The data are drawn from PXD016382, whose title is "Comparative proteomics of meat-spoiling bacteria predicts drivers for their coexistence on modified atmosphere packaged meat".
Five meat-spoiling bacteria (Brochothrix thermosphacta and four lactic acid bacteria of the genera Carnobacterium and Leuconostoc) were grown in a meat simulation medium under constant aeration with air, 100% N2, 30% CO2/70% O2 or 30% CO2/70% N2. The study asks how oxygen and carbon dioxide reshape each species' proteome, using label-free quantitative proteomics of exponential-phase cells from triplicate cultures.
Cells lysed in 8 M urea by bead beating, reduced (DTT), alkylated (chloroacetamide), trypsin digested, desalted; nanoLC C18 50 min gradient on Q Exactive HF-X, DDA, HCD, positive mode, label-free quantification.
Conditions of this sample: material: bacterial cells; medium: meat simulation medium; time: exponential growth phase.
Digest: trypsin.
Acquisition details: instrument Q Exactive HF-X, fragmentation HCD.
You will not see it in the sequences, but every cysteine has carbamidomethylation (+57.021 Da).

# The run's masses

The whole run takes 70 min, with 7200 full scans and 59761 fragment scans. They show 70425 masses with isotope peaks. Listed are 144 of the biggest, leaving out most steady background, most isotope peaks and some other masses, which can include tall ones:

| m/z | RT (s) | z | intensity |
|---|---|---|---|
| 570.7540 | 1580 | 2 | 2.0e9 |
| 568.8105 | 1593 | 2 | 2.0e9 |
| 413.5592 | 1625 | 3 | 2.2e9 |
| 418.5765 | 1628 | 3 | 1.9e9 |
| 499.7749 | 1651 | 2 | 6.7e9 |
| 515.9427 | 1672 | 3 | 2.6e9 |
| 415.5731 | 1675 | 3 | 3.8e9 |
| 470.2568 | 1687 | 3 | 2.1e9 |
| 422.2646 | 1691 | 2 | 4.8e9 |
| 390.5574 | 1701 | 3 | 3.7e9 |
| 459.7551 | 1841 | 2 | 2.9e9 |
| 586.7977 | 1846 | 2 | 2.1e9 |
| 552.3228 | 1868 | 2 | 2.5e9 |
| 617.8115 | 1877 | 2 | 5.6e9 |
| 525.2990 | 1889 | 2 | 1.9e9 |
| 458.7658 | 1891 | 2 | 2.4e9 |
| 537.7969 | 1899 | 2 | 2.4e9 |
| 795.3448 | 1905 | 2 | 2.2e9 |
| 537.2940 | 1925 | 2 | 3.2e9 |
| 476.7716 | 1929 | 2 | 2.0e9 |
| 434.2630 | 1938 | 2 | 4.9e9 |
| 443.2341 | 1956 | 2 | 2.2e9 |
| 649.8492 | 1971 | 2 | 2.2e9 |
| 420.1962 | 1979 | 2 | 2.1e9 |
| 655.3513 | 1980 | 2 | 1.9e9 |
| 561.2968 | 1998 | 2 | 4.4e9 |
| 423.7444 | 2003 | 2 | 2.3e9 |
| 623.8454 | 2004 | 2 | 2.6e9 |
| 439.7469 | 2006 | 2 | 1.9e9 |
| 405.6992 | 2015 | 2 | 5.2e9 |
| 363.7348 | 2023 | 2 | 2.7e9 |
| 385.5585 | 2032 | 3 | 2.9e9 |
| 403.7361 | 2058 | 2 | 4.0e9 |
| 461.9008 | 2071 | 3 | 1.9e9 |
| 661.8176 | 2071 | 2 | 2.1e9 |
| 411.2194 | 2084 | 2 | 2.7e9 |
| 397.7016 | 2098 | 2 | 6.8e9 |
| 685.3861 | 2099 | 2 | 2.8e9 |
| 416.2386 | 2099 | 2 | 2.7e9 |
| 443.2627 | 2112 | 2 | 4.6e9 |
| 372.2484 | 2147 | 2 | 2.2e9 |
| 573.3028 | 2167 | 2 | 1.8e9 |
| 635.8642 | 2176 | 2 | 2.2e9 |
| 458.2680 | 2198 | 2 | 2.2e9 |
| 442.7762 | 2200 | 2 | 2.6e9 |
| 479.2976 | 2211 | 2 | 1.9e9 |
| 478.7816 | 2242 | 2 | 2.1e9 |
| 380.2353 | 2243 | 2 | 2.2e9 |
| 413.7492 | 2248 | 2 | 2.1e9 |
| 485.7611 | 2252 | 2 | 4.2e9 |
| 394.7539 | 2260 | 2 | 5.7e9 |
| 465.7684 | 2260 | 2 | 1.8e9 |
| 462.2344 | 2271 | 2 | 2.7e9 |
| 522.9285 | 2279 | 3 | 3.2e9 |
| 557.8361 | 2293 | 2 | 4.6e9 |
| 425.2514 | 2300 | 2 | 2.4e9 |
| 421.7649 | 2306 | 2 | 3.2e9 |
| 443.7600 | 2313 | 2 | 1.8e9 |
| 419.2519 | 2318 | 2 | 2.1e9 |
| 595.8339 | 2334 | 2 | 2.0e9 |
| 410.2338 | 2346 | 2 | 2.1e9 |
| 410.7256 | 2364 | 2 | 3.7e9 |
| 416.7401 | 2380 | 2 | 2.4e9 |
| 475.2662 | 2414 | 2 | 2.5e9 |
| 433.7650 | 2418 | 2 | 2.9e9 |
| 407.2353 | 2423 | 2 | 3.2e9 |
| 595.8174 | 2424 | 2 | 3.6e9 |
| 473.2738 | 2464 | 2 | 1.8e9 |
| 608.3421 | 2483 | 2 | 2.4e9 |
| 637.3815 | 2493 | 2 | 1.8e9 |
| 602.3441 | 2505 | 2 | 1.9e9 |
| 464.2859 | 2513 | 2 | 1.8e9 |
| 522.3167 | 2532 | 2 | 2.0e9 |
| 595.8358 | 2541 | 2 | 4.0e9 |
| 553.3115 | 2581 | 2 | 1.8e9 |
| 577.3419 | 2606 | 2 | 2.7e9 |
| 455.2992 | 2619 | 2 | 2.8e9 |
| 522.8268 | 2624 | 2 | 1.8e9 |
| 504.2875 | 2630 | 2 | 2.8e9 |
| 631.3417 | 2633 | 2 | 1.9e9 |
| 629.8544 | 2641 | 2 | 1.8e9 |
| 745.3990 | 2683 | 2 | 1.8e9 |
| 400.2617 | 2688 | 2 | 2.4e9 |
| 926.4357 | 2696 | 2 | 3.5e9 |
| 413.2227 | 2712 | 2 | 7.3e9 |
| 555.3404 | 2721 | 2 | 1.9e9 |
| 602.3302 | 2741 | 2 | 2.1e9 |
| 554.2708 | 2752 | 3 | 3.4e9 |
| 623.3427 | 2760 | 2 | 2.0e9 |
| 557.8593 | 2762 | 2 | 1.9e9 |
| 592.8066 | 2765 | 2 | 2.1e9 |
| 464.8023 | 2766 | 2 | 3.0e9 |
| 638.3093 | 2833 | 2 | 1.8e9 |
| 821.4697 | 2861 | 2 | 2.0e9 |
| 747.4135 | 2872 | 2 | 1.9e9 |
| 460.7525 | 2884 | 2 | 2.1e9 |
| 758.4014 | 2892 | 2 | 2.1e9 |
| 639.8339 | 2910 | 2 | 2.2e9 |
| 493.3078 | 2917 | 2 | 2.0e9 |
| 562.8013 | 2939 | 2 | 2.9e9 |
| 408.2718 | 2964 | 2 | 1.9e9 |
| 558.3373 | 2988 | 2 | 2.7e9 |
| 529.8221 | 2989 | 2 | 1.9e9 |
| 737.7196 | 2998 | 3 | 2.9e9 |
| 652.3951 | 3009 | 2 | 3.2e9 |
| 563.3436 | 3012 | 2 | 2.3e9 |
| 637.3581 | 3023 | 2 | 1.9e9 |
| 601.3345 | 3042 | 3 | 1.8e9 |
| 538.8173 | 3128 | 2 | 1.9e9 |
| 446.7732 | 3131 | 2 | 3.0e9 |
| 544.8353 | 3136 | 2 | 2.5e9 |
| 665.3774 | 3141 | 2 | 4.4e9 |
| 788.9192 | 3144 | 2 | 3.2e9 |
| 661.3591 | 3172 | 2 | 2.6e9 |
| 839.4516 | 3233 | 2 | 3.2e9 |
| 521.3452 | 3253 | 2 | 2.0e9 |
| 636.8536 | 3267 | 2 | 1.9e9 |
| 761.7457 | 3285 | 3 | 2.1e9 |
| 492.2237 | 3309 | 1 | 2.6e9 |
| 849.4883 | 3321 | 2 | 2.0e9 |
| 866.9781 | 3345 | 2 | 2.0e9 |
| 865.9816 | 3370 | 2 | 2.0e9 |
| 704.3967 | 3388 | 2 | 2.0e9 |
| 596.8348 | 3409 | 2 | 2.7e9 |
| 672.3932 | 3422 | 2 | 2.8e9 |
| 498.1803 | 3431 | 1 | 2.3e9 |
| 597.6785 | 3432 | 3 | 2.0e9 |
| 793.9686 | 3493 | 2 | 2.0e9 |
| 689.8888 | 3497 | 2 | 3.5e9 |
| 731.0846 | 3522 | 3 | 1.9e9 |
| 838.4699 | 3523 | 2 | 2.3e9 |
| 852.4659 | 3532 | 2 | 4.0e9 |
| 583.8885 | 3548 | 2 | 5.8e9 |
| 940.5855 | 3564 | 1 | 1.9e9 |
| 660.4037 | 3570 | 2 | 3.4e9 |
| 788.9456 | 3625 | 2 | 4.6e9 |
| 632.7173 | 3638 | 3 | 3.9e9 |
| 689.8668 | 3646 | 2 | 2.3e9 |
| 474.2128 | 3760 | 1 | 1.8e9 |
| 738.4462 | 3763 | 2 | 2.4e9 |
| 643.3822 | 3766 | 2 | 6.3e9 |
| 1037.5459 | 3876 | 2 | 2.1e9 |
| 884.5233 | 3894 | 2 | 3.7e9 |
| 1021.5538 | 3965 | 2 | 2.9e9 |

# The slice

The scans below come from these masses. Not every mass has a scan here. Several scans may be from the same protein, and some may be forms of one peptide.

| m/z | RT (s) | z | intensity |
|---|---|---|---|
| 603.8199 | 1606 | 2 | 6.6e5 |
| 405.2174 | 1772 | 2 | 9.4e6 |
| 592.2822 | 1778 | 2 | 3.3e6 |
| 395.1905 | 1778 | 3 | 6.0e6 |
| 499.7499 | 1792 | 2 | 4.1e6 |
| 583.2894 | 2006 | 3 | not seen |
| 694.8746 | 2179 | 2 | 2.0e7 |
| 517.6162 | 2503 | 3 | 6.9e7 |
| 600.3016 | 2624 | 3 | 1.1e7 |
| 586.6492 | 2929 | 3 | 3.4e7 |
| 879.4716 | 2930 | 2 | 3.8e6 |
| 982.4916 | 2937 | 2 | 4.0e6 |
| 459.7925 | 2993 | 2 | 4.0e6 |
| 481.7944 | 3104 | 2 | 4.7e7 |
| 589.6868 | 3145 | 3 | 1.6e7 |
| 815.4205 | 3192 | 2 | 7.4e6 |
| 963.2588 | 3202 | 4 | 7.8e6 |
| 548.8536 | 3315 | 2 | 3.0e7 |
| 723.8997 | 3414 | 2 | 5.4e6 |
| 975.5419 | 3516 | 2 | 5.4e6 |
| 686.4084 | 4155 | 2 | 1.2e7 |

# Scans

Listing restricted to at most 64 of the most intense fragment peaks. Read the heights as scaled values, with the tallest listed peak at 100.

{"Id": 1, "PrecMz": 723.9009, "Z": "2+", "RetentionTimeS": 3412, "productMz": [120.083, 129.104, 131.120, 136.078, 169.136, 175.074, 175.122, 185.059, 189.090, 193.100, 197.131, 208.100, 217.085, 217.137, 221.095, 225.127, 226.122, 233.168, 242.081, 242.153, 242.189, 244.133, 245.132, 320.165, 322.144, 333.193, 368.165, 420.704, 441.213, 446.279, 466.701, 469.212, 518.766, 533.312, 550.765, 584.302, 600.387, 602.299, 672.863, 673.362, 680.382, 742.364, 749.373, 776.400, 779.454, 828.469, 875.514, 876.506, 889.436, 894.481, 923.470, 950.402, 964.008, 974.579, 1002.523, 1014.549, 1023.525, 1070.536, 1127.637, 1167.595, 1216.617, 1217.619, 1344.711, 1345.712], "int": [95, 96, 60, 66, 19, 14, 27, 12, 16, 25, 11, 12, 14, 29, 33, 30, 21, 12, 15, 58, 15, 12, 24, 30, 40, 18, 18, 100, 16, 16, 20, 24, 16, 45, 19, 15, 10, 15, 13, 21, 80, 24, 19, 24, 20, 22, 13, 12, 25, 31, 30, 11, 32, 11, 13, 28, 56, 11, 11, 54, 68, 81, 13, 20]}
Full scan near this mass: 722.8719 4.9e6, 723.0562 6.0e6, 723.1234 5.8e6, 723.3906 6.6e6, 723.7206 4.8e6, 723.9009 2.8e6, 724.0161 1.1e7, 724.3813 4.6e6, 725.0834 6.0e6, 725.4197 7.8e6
Interpreted peaks:
mz,ion
175.12,y1 +R
828.47,y7
1014.55,y8 +W
1127.64,y9 +L
221.10,b2 +GY
320.17,b3 +V
193.10,a2
136.08,immonium Y
Peptide matches:
- GYVLWDNTPIIR - good
From: Serine/threonine protein phosphatase (CNY62_08345, A0A291KH48)

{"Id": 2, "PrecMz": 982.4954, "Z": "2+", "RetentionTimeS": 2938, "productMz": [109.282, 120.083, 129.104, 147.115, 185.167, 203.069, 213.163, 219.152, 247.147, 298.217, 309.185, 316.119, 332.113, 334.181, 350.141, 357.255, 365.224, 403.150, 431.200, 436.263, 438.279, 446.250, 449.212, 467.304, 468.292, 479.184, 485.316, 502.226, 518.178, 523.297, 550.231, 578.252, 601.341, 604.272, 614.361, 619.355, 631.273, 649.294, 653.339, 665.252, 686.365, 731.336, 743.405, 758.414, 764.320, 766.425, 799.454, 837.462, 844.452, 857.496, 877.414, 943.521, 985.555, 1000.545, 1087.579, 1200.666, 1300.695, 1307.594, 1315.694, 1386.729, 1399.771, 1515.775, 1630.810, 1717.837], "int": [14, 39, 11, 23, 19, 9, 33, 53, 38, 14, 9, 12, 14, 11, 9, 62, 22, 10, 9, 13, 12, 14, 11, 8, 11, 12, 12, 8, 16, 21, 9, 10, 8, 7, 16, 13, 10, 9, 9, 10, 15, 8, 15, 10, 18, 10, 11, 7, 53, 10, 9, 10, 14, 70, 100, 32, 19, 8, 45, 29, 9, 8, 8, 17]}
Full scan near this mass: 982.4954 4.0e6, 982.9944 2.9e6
Interpreted peaks: none made
Peptide matches: no peptide assigned

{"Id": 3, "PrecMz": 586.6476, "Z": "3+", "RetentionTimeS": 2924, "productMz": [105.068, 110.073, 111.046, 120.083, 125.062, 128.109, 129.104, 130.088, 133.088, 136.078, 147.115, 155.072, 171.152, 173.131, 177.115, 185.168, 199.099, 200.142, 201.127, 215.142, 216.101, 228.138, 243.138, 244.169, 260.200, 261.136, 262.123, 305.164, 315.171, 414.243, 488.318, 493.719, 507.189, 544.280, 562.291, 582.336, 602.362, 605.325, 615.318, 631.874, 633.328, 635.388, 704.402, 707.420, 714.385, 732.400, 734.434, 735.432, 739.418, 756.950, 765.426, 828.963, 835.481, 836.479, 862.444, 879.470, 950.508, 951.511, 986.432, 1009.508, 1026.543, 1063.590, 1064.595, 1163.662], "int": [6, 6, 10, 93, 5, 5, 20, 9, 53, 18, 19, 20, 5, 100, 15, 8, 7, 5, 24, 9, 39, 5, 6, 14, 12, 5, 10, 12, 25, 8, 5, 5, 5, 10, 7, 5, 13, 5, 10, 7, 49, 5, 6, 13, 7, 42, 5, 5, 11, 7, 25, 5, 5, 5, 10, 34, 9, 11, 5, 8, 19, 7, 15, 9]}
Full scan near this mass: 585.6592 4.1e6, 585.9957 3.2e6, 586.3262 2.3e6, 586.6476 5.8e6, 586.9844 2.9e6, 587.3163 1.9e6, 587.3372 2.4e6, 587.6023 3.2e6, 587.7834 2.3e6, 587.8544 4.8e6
Interpreted peaks:
mz,ion
147.12,y1 +K
260.20,y2 +L
488.32,y4 +DI
602.36,y5 +N
765.43,y6 +Y
1026.54,y8 +FN
200.14,b2 +KA
562.29,b6
633.33,b7 +A
732.40,b8 +V
879.47,b9 +F
129.10,y1-H2O
130.09,y1-NH3
1009.51,y8-NH3
544.28,b6-H2O
615.32,b7-H2O
714.39,b8-H2O
862.44,b9-NH3
704.40,a8
262.12,internal-FN
507.19,internal-NYND
120.08,immonium F
136.08,immonium Y
Peptide matches:
- KATSSSAVFNYNDILK - firm
From: LytR family transcriptional regulator (CNY62_05840, A0A1D2L3G1)

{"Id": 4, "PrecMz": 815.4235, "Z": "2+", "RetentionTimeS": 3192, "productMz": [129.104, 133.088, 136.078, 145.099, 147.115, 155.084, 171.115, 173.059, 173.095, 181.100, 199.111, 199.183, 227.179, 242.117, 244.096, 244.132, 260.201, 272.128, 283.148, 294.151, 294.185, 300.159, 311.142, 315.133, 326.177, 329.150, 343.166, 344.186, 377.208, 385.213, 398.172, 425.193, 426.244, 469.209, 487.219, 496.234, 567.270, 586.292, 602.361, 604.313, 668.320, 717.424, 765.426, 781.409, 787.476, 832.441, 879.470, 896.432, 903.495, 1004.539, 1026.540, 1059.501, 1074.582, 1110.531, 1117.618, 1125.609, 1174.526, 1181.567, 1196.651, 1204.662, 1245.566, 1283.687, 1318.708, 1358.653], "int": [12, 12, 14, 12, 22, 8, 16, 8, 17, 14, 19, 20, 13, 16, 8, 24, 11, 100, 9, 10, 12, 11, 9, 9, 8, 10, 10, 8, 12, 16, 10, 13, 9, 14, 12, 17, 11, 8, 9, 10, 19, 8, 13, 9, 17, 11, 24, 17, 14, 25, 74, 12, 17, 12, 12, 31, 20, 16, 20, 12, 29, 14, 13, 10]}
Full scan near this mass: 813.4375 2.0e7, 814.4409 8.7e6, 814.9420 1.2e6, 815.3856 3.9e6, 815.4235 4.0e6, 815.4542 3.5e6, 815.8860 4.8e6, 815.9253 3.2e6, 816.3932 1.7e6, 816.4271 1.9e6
Relative to scan 3, this peptide measures about 128.09 Da lighter. Shared peaks include scan 3's y1, y2, y5, y6 and y8.
Interpreted peaks:
mz,ion
147.12,y1 +K
260.20,y2 +L
602.36,y5 +NDI
765.43,y6 +Y
879.47,y7 +N
1026.54,y8 +F
1125.61,y9 +V
1196.65,y10 +A
1283.69,y11 +S
173.10,b2 +AT
129.10,y1-H2O
155.08,b2-H2O
242.12,b3-H2O
329.15,b4-H2O
487.22,b6-H2O
586.29,b7-H2O
145.10,a2
343.17,internal-NDI
136.08,immonium Y
Peptide matches:
- ATSSSAVFNYNDILK - firm
From: LytR family transcriptional regulator (CNY62_05840, A0A1D2L3G1)
Probably co-isolated: DGVIADYDITAAMM[+15.9949]K (2+, m/z 815.38): b2 173.06, b3 272.13, y2 294.15, b4 385.21, y3 425.19, y4 496.23, y5 567.27, y6 668.32, y7 781.41, y8 896.43, y9 1059.50, y10 1174.53, y11 1245.57, y12 1358.65

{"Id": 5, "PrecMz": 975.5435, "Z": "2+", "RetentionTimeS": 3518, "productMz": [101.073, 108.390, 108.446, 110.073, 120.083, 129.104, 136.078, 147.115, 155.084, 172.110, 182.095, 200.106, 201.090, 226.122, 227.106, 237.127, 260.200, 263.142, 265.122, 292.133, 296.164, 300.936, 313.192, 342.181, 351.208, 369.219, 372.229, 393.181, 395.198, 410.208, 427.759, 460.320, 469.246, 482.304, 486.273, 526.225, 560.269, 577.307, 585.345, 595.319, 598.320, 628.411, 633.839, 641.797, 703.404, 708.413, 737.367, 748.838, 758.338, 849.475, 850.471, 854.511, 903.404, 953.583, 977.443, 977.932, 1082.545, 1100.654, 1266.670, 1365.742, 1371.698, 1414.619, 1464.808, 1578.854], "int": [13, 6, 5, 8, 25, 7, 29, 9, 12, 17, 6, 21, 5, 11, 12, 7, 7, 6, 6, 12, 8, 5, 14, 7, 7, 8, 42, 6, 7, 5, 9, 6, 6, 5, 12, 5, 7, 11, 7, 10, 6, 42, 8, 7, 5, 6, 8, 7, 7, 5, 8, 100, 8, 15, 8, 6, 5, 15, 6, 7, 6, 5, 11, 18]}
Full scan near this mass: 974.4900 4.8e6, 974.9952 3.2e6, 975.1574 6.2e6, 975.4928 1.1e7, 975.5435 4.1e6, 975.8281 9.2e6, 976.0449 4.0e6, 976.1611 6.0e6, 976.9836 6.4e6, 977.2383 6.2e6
Interpreted peaks:
mz,ion
147.12,y1 +K
372.23,y3 +PQ
486.27,y4 +N
585.35,y5 +V
737.37,b7
1082.55,b10 +TMI
598.32,b11++ +L
1266.67,b12 +A
633.84,b12++
1365.74,b13 +V
1464.81,b14 +V
1578.85,b15 +N
129.10,y1-H2O
469.25,y4-NH3
101.07,immonium Q
Peptide matches:
- [-17.0265]-QRPGLSDTMILAVVNPQK - good
From: LytR family transcriptional regulator (CNY62_05840, A0A1D2L3G1)
Probably co-isolated: QAIDDESLQHYMTYQFVPEPASIIK (3+, m/z 975.16): b2 200.11, y2 260.20, b3 313.19, y4 460.32, y6 628.41, y8 854.51, y9 953.58, y10 1100.65

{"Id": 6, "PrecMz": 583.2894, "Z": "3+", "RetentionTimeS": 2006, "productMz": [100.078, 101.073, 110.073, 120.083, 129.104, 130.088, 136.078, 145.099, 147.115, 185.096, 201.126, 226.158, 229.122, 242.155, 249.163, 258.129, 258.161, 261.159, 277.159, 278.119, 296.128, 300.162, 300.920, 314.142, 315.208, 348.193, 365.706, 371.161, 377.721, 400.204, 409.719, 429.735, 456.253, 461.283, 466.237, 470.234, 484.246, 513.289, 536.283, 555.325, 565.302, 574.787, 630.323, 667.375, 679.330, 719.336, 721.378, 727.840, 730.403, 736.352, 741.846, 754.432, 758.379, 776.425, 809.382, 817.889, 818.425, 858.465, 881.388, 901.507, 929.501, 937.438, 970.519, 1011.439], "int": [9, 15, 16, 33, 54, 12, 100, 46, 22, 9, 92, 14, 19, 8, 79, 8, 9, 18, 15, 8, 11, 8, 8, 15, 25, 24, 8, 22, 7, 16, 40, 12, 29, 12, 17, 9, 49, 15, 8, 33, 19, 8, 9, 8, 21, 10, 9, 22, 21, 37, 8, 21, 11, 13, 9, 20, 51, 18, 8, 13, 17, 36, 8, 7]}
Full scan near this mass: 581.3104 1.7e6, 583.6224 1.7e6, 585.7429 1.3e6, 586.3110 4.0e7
Interpreted peaks:
mz,ion
147.12,y1 +K
261.16,y2 +N
348.19,y3 +S
461.28,y4 +L
776.43,y7 +SDI
536.28,y10++ +TGH
679.33,y13++ +GND
736.35,y14++ +N
817.89,y15++ +Y
277.16,b2 +IY
129.10,y1-H2O
130.09,y1-NH3
727.84,y14-NH3++
249.16,a2
110.07,immonium H
136.08,immonium Y
Peptide matches:
- IYNGNDTGHSDILSNK - firm
From: Alpha/beta hydrolase (CNY62_03745, A0A291KES0)

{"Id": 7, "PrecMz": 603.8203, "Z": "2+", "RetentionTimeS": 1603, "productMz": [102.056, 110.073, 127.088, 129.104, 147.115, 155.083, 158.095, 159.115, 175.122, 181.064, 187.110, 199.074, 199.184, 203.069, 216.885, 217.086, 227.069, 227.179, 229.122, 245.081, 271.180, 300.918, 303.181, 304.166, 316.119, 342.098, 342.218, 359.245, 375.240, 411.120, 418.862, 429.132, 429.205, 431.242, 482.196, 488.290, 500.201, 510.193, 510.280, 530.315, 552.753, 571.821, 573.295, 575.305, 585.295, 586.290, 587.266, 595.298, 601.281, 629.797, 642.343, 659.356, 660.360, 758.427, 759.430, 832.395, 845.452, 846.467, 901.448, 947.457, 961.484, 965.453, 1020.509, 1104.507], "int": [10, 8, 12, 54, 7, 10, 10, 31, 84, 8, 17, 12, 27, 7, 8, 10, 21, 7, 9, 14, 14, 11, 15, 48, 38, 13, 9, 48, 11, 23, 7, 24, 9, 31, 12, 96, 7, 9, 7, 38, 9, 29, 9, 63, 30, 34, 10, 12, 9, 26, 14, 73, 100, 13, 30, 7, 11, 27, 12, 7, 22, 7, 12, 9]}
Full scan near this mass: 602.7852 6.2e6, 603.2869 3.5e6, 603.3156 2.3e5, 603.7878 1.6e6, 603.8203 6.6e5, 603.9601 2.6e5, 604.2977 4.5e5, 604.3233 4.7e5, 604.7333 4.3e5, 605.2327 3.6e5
Interpreted peaks:
mz,ion
175.12,y1 +R
375.24,y3 +SL
965.45,y8
832.40,b7
158.10,y1-NH3
271.18,y2-NH3
595.30,prec-NH3++
102.06,immonium E
Peptide matches:
- KIM[+15.9949]EQADSLR - good
From: Serine/threonine protein phosphatase (CNY62_08345, A0A291KH48)

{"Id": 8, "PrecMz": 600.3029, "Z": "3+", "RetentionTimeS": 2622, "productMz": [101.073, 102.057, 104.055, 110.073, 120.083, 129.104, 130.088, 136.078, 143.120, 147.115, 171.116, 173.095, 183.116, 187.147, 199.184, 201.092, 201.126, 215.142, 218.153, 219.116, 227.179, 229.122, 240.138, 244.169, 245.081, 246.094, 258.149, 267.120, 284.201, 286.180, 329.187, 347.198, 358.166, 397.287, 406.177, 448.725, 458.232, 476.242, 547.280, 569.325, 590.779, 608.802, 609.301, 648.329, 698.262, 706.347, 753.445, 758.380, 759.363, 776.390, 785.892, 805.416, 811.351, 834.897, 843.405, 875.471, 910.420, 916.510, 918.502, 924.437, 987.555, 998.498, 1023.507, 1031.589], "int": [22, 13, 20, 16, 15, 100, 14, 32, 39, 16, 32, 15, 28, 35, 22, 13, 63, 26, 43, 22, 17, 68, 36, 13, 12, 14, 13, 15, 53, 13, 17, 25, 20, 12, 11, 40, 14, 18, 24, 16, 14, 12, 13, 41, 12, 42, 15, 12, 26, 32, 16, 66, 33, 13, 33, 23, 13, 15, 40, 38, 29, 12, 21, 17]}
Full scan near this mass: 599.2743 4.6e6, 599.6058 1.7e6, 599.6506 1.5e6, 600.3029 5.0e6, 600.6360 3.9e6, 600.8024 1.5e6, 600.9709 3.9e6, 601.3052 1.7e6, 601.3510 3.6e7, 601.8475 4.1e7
Interpreted peaks:
mz,ion
218.15,y2 +KA
347.20,y3 +E
476.24,y4 +E
547.28,y5 +A
648.33,y6 +T
776.39,y7 +Q
785.89,y14++
843.41,y15++ +D
229.12,b2 +LD
358.17,b3 +E
811.35,b7
406.18,b7++
924.44,b8 +L
1023.51,b9 +V
329.19,y3-H2O
458.23,y4-H2O
758.38,y7-H2O
759.36,y7-NH3
834.90,y15-NH3++
201.13,a2
101.07,immonium Q
102.06,immonium E
104.06,immonium M
110.07,immonium H
Peptide matches:
- LDEMGHQLVQTAEEKA - firm
From: NAD(P)H-dependent oxidoreductase (CNY62_03460, A0A1D2L2L5)

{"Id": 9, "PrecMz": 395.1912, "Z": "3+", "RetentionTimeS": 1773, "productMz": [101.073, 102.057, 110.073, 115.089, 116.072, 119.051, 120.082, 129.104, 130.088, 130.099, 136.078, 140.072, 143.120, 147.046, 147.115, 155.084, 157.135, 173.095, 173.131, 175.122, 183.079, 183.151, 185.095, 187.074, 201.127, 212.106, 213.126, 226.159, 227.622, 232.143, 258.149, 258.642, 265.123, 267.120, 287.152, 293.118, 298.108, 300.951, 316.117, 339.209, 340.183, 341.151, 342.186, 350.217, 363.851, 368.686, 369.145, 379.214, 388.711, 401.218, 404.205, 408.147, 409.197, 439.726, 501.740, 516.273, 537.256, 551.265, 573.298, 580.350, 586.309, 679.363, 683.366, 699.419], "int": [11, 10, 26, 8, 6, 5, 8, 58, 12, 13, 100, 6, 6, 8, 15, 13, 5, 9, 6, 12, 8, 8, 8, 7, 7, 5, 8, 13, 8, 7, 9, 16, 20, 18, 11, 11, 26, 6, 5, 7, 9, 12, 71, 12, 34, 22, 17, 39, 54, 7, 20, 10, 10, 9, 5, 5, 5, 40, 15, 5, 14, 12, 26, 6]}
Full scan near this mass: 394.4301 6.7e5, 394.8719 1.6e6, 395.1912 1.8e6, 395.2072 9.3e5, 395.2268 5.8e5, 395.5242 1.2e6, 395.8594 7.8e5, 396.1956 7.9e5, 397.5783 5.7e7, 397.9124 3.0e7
Interpreted peaks:
mz,ion
175.12,y1 +R
232.14,y2 +G
379.21,y3 +F
551.27,y5 +GD
679.36,y6 +K
340.18,y6++
388.71,y7++ +P
293.12,b2 +YE
408.15,b3 +D
501.74,y9-H2O++
265.12,a2
102.06,immonium E
120.08,immonium F
136.08,immonium Y
Peptide matches:
- YEDPKGDFGR - firm
From: LytR family transcriptional regulator (CNY62_05840, A0A1D2L3G1)

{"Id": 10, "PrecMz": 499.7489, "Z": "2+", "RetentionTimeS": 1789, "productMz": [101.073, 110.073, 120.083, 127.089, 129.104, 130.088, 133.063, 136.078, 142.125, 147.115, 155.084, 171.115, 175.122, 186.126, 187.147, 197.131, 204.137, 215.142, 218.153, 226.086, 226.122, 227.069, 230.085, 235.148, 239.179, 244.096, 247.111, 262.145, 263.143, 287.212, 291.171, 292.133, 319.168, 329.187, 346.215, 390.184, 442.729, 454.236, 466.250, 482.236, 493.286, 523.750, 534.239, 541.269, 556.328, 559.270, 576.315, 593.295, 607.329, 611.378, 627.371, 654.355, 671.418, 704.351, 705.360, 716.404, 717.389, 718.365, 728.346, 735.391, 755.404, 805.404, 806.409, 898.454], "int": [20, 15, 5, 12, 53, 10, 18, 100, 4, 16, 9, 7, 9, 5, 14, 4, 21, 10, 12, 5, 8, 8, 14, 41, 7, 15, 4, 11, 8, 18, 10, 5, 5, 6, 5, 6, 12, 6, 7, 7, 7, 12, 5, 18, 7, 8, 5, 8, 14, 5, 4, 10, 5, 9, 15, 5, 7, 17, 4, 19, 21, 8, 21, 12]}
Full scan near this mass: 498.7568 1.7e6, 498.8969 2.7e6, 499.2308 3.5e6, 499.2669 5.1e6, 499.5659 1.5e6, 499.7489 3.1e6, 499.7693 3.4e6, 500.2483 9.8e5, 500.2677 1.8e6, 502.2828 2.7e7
Interpreted peaks:
mz,ion
147.12,y1 +K
204.14,y2 +G
291.17,y3 +S
454.24,y4 +Y
541.27,y5 +S
654.36,y6 +L
755.40,y7 +T
244.10,b2 +DQ
129.10,y1-H2O
130.09,y1-NH3
186.13,y2-H2O
319.17,y6-NH3++
226.09,b2-H2O
227.07,b2-NH3
101.07,immonium Q
136.08,immonium Y
Peptide matches:
- DQTLSYSGK - firm
From: Alpha/beta hydrolase (CNY62_03745, A0A291KES0)

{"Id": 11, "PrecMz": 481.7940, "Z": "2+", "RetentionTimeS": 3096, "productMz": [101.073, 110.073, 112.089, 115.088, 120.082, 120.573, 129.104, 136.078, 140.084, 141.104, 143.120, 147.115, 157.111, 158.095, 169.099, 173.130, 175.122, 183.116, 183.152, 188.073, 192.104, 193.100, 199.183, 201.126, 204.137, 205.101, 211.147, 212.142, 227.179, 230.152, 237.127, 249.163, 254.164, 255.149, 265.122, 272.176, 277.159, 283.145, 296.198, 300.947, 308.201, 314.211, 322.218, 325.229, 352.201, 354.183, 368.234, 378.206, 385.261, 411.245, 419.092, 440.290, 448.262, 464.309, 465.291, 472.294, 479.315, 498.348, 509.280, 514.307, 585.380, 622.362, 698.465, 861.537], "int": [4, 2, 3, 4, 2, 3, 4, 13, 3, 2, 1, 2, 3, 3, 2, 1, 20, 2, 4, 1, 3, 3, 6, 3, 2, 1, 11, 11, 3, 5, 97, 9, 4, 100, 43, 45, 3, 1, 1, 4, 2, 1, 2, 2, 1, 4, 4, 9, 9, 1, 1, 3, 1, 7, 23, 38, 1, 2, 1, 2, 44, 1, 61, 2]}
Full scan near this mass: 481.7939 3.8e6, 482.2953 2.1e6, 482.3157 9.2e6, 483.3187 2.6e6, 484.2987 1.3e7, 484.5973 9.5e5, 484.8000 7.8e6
Interpreted peaks:
mz,ion
175.12,y1 +R
272.18,y2 +P
385.26,y3 +L
472.29,y4 +S
585.38,y5 +L
698.47,y6 +L
861.54,y7 +Y
265.12,b2 +TY
378.21,b3 +L
157.11,y1-H2O
158.10,y1-NH3
254.16,y2-H2O
255.15,y2-NH3
368.23,y3-NH3
237.13,a2
173.13,internal-LS-CO
183.12,internal-LS-H2O
183.15,internal-LP-CO
199.18,internal-LL-CO
201.13,internal-LS
211.15,internal-LP
227.18,internal-LL
249.16,internal-YL-CO
277.16,internal-YL
296.20,internal-LLS-H2O
314.21,internal-LLS
112.09,immonium R-NH3
136.08,immonium Y
Peptide matches:
- TYLLSLPR - firm
From: LytR family transcriptional regulator (CNY62_05840, A0A1D2L3G1)

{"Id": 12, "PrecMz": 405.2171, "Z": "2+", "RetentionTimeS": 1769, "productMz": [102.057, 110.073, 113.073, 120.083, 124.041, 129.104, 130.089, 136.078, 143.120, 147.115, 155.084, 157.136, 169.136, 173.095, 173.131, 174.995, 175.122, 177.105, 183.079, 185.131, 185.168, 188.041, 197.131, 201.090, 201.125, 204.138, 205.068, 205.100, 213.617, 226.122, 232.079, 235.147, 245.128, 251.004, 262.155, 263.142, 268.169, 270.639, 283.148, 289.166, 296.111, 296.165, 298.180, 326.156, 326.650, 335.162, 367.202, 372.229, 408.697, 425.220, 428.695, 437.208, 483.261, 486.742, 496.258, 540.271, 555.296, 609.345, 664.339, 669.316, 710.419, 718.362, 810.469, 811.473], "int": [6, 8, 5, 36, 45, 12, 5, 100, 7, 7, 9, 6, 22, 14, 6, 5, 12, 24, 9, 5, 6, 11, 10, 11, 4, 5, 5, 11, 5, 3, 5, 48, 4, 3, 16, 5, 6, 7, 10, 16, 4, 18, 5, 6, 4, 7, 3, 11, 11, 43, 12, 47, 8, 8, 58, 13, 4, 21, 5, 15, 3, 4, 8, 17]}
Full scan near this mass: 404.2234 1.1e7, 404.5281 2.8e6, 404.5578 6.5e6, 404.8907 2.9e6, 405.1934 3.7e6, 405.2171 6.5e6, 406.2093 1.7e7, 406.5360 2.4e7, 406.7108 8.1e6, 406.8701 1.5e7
Interpreted peaks:
mz,ion
175.12,y1 +R
262.16,y2 +S
425.22,y3 +Y
496.26,y4 +A
609.35,y5 +L
201.09,b2 +EA
245.13,y2-NH3
183.08,b2-H2O
296.17,b3-H2O
367.20,b4-H2O
102.06,a1
173.10,a2
136.08,immonium Y
Peptide matches:
- EALAYSR - good
From: LytR family transcriptional regulator (CNY62_05840, A0A1D2L3G1)

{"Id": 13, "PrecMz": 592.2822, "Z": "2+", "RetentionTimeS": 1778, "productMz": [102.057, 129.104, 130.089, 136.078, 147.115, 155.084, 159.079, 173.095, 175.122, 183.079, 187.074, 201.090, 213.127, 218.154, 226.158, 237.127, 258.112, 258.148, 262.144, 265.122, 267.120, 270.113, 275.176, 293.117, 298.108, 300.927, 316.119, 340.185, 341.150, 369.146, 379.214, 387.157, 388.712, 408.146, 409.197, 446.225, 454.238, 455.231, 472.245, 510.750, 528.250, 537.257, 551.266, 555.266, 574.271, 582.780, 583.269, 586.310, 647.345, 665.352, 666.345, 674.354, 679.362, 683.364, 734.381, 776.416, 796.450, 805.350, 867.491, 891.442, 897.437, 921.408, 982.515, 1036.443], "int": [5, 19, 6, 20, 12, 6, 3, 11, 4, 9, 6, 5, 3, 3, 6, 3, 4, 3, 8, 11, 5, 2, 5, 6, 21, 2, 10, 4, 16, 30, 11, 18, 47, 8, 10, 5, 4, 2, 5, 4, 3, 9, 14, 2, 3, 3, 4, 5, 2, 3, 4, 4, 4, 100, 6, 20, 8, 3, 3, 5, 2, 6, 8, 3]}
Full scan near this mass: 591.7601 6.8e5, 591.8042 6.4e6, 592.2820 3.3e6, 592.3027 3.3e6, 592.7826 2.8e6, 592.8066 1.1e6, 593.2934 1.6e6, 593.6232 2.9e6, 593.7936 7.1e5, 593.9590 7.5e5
Same neutral mass as scan 9, in a different charge state and at about the same time. Shared peaks include scan 9's b2, b3, y1, y3, y5, y6, y6++ and y7++.
Interpreted peaks:
mz,ion
175.12,y1 +R
379.21,y3 +FG
551.27,y5 +GD
679.36,y6 +K
340.19,y6++
776.42,y7 +P
388.71,y7++
891.44,y8 +D
446.23,y8++
510.75,y9++ +E
293.12,b2 +YE
408.15,b3 +D
805.35,b7
265.12,a2
102.06,immonium E
136.08,immonium Y
Peptide matches:
- YEDPKGDFGR - firm
From: LytR family transcriptional regulator (CNY62_05840, A0A1D2L3G1)

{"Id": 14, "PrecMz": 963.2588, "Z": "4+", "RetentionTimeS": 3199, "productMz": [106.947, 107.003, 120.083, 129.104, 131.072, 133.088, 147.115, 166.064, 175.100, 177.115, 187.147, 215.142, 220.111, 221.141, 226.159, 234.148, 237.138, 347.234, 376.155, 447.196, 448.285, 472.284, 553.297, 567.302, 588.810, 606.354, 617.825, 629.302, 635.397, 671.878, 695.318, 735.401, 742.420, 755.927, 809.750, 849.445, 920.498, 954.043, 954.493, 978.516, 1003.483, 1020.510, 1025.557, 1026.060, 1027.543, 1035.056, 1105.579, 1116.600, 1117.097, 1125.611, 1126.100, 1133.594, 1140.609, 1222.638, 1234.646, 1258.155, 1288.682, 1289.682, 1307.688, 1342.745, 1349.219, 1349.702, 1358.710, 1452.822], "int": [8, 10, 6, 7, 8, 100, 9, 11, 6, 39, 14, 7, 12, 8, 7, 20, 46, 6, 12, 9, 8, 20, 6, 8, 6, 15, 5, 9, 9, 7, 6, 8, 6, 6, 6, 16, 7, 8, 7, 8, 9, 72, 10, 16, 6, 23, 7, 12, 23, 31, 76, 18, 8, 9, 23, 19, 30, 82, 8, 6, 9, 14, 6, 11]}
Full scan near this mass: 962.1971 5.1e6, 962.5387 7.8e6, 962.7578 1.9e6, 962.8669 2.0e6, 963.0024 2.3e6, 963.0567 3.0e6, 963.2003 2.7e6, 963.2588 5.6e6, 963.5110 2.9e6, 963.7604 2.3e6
Interpreted peaks:
mz,ion
147.12,y1 +K
234.15,y2 +S
347.23,y3 +L
448.29,y4 +T
606.35,y6 +GT
735.40,y7 +E
1020.51,y10 +GNN
1133.59,y11 +I
567.30,y11++
1234.65,y12 +T
617.83,y12++
237.14,b2 +VH
920.50,b9
1105.58,b11 +GQ
553.30,b11++
588.81,b12++ +A
978.52,b19++
1035.06,b20++ +I
1222.64,b23++ +PYD
1258.16,b24++ +A
1307.69,b25++ +V
129.10,y1-H2O
1003.48,y10-NH3
1026.06,b20-H2O++
1349.70,b26-NH3++
376.16,internal-PYD
447.20,internal-PYDA
Peptide matches:
- VHPLTEATAGQANTSLLNHIPYDAVTIGNNEGTTLSK at M+2 - firm
From: Serine/threonine protein phosphatase (CNY62_08345, A0A291KH48)

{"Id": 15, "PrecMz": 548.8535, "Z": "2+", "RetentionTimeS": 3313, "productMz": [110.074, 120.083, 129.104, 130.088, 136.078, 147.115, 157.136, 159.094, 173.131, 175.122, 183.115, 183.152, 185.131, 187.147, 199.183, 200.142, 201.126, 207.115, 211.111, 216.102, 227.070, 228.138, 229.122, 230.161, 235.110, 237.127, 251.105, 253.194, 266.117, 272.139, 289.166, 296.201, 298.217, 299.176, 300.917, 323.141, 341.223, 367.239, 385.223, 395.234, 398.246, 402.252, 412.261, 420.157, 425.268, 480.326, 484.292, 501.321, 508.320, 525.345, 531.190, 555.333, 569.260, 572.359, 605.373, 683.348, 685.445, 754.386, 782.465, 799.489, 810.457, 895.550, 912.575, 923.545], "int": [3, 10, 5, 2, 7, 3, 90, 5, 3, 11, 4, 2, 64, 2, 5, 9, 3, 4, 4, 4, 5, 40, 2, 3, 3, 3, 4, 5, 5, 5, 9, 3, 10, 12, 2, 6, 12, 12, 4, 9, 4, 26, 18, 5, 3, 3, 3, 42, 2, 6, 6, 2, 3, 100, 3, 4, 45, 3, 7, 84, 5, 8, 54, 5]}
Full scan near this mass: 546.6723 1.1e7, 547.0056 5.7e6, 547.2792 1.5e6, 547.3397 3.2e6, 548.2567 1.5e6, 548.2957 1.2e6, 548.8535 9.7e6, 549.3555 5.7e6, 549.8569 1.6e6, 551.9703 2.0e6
Interpreted peaks:
mz,ion
175.12,y1 +R
289.17,y2 +N
402.25,y3 +L
501.32,y4 +V
572.36,y5 +A
685.45,y6 +L
799.49,y7 +N
912.58,y8 +I
185.13,b2 +AI
298.22,b3 +I
412.26,b4 +N
525.35,b5 +L
272.14,y2-NH3
385.22,y3-NH3
484.29,y4-NH3
555.33,y5-NH3
782.47,y7-NH3
895.55,y8-NH3
395.23,b4-NH3
508.32,b5-NH3
157.14,a2
200.14,internal-IN-CO
228.14,internal-IN
299.18,internal-NLA
341.22,internal-IIN
398.25,internal-NLAV
Peptide matches:
- AIINLAVLNR - firm
From: NAD(P)H-dependent oxidoreductase (CNY62_03460, A0A1D2L2L5)

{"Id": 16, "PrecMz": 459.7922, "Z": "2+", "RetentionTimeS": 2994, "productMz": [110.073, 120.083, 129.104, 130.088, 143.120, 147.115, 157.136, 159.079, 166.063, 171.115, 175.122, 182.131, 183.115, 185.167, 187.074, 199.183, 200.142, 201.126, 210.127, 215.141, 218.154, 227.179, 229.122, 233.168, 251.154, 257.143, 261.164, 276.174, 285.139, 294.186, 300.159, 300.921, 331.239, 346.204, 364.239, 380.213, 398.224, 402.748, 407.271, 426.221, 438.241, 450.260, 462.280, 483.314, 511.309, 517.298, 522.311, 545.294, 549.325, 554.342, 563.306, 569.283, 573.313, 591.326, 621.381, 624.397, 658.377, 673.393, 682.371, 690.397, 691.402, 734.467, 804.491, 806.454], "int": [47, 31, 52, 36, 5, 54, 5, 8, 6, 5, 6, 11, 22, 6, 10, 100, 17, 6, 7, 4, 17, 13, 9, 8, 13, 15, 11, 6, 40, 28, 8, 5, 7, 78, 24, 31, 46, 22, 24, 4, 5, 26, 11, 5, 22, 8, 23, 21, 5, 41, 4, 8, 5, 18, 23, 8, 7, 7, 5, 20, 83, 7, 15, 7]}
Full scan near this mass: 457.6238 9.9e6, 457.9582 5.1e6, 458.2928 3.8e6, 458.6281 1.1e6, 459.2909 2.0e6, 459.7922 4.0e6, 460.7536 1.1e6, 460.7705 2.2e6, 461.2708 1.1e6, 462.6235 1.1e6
Interpreted peaks:
mz,ion
147.12,y1 +K
294.19,y2 +F
407.27,y3 +L
554.34,y4 +F
691.40,y5 +H
346.20,y5++
804.49,y6 +I
402.75,y6++
227.18,b2 +II
364.24,b3 +H
511.31,b4 +F
624.40,b5 +L
129.10,y1-H2O
130.09,y1-NH3
276.17,y2-H2O
199.18,a2
483.31,a4
233.17,internal-FL-CO
251.15,internal-IH
257.14,internal-HF-CO
261.16,internal-FL
285.14,internal-HF
398.22,internal-IHF
545.29,internal-HFLF
110.07,immonium H
120.08,immonium F
Peptide matches:
- IIHFLFK at M+1 - firm
From: Alpha/beta hydrolase (CNY62_03745, A0A291KES0)

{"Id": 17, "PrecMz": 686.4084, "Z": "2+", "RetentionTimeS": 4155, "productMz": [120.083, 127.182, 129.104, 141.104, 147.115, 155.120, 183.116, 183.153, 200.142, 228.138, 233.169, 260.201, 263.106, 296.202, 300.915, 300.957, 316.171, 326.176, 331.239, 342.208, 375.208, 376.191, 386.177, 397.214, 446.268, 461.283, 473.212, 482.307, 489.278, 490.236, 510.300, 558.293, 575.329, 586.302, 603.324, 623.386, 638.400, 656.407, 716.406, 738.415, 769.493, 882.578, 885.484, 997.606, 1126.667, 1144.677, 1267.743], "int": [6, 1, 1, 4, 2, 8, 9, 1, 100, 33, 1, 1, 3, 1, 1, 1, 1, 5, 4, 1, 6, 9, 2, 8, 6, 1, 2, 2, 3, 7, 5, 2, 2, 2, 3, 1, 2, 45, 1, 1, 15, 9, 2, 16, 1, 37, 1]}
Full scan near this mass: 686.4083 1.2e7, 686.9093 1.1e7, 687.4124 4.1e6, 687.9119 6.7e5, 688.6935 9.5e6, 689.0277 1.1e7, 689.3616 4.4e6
Interpreted peaks:
mz,ion
147.12,y1 +K
260.20,y2 +L
331.24,y3 +A
446.27,y4 +D
656.41,y6 +PI
769.49,y7 +L
882.58,y8 +L
997.61,y9 +D
1144.68,y10 +F
228.14,b2 +NI
375.21,b3 +F
490.24,b4 +D
603.32,b5 +L
716.41,b6 +L
129.10,y1-H2O
638.40,y6-H2O
1126.67,y10-H2O
473.21,b4-NH3
200.14,a2
575.33,a5
263.11,internal-FD
326.18,internal-PID
342.21,internal-DLL
376.19,internal-IFD
397.21,internal-PIDA
489.28,internal-IFDL
510.30,internal-PIDAL
120.08,immonium F
Peptide matches:
- NIFDLLPIDALK - firm
From: NAD(P)H-dependent oxidoreductase (CNY62_03460, A0A1D2L2L5)

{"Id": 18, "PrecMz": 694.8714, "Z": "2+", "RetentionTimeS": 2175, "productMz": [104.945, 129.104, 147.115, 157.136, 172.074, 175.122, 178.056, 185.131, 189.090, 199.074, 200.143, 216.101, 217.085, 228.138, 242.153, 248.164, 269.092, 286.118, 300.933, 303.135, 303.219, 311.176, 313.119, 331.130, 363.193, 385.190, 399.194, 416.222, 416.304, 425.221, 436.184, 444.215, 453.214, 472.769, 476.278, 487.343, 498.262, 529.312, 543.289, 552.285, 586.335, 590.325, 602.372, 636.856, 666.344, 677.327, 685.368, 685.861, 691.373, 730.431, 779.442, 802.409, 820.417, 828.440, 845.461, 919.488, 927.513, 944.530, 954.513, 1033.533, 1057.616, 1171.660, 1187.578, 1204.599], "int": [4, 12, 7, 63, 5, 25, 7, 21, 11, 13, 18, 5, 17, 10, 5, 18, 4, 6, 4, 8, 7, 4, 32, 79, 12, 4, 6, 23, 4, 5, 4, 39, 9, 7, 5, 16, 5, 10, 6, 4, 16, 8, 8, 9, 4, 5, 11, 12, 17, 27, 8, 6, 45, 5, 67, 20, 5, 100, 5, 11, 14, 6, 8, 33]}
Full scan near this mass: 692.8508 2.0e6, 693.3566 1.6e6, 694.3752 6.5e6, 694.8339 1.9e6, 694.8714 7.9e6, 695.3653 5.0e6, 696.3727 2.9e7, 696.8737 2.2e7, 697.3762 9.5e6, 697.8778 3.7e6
Interpreted peaks:
mz,ion
147.12,y1 +K
248.16,y2 +T
363.19,y3 +D
476.28,y4 +L
590.33,y5 +N
691.37,y6 +T
820.42,y7 +E
919.49,y8 +V
1033.53,y9 +N
1204.60,y11 +GN
185.13,b2 +AI
242.15,b3 +G
129.10,y1-H2O
802.41,y7-H2O
1187.58,y11-NH3
453.21,b5-NH3
552.29,b6-NH3
157.14,a2
685.86,prec-H2O++
286.12,internal-GNN
385.19,internal-GNNV
Peptide matches:
- AIGNNVETNLDTK - good
From: LytR family transcriptional regulator (CNY62_05840, A0A1D2L3G1)
Probably co-isolated: DTNIVDQDALKR (2+, m/z 694.36): y1 175.12, b2 217.09, y2 303.22, b3 331.13, y3 416.30, b4 444.22, y4 487.34, b5 543.29, y5 602.37, y6 730.43, y7 845.46, y8 944.53, y9 1057.62, y10 1171.66

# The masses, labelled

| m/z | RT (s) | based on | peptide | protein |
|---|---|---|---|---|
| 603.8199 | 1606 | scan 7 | KIM[+15.9949]EQADSLR | Serine/threonine protein phosphatase (A0A291KH48) |
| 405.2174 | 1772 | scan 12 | EALAYSR | LytR family transcriptional regulator (A0A1D2L3G1) |
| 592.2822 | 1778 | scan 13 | YEDPKGDFGR | LytR family transcriptional regulator (A0A1D2L3G1) |
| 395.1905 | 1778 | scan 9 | YEDPKGDFGR | LytR family transcriptional regulator (A0A1D2L3G1) |
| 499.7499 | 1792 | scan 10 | DQTLSYSGK | Alpha/beta hydrolase (A0A291KES0) |
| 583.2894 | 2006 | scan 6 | IYNGNDTGHSDILSNK | Alpha/beta hydrolase (A0A291KES0) |
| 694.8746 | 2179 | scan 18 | AIGNNVETNLDTK | LytR family transcriptional regulator (A0A1D2L3G1) |
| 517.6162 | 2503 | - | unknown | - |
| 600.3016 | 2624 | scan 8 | LDEMGHQLVQTAEEKA | NAD(P)H-dependent oxidoreductase (A0A1D2L2L5) |
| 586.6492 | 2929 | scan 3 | KATSSSAVFNYNDILK | LytR family transcriptional regulator (A0A1D2L3G1) |
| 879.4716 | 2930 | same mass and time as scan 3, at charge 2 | KATSSSAVFNYNDILK | LytR family transcriptional regulator (A0A1D2L3G1) |
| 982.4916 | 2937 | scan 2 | unknown | - |
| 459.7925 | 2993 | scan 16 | IIHFLFK at M+1 | Alpha/beta hydrolase (A0A291KES0) |
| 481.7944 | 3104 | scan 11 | TYLLSLPR | LytR family transcriptional regulator (A0A1D2L3G1) |
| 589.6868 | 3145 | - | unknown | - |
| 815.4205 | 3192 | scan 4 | ATSSSAVFNYNDILK | LytR family transcriptional regulator (A0A1D2L3G1) |
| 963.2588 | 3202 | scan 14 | VHPLTEATAGQANTSLLNHIPYDAVTIGNNEGTTLSK at M+2 | Serine/threonine protein phosphatase (A0A291KH48) |
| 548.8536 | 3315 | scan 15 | AIINLAVLNR | NAD(P)H-dependent oxidoreductase (A0A1D2L2L5) |
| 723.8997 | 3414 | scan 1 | GYVLWDNTPIIR | Serine/threonine protein phosphatase (A0A291KH48) |
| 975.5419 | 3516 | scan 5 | [-17.0265]-QRPGLSDTMILAVVNPQK | LytR family transcriptional regulator (A0A1D2L3G1) |
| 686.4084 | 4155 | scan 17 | NIFDLLPIDALK | NAD(P)H-dependent oxidoreductase (A0A1D2L2L5) |

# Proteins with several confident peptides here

- Scans 1, 7 and 14: 3 peptides of Serine/threonine protein phosphatase (CNY62_08345, A0A291KH48). These scans cover residues 54-90, 355-364 and 392-403 of its 450 residues.
- Scans 3, 4, 5, 9, 11, 12, 13 and 18: 7 peptides of LytR family transcriptional regulator (CNY62_05840, A0A1D2L3G1). These scans cover residues 84-101, 104-111, 197-203, 206-215 and 229-257 of its 318 residues.
- Scans 6, 10 and 16: 3 peptides of Alpha/beta hydrolase (CNY62_03745, A0A291KES0). These scans cover residues 76-84, 247-262 and 268-274 of its 274 residues.
- Scans 8, 15 and 17: 3 peptides of NAD(P)H-dependent oxidoreductase (CNY62_03460, A0A1D2L2L5). These scans cover residues 90-101 and 151-176 of its 176 residues.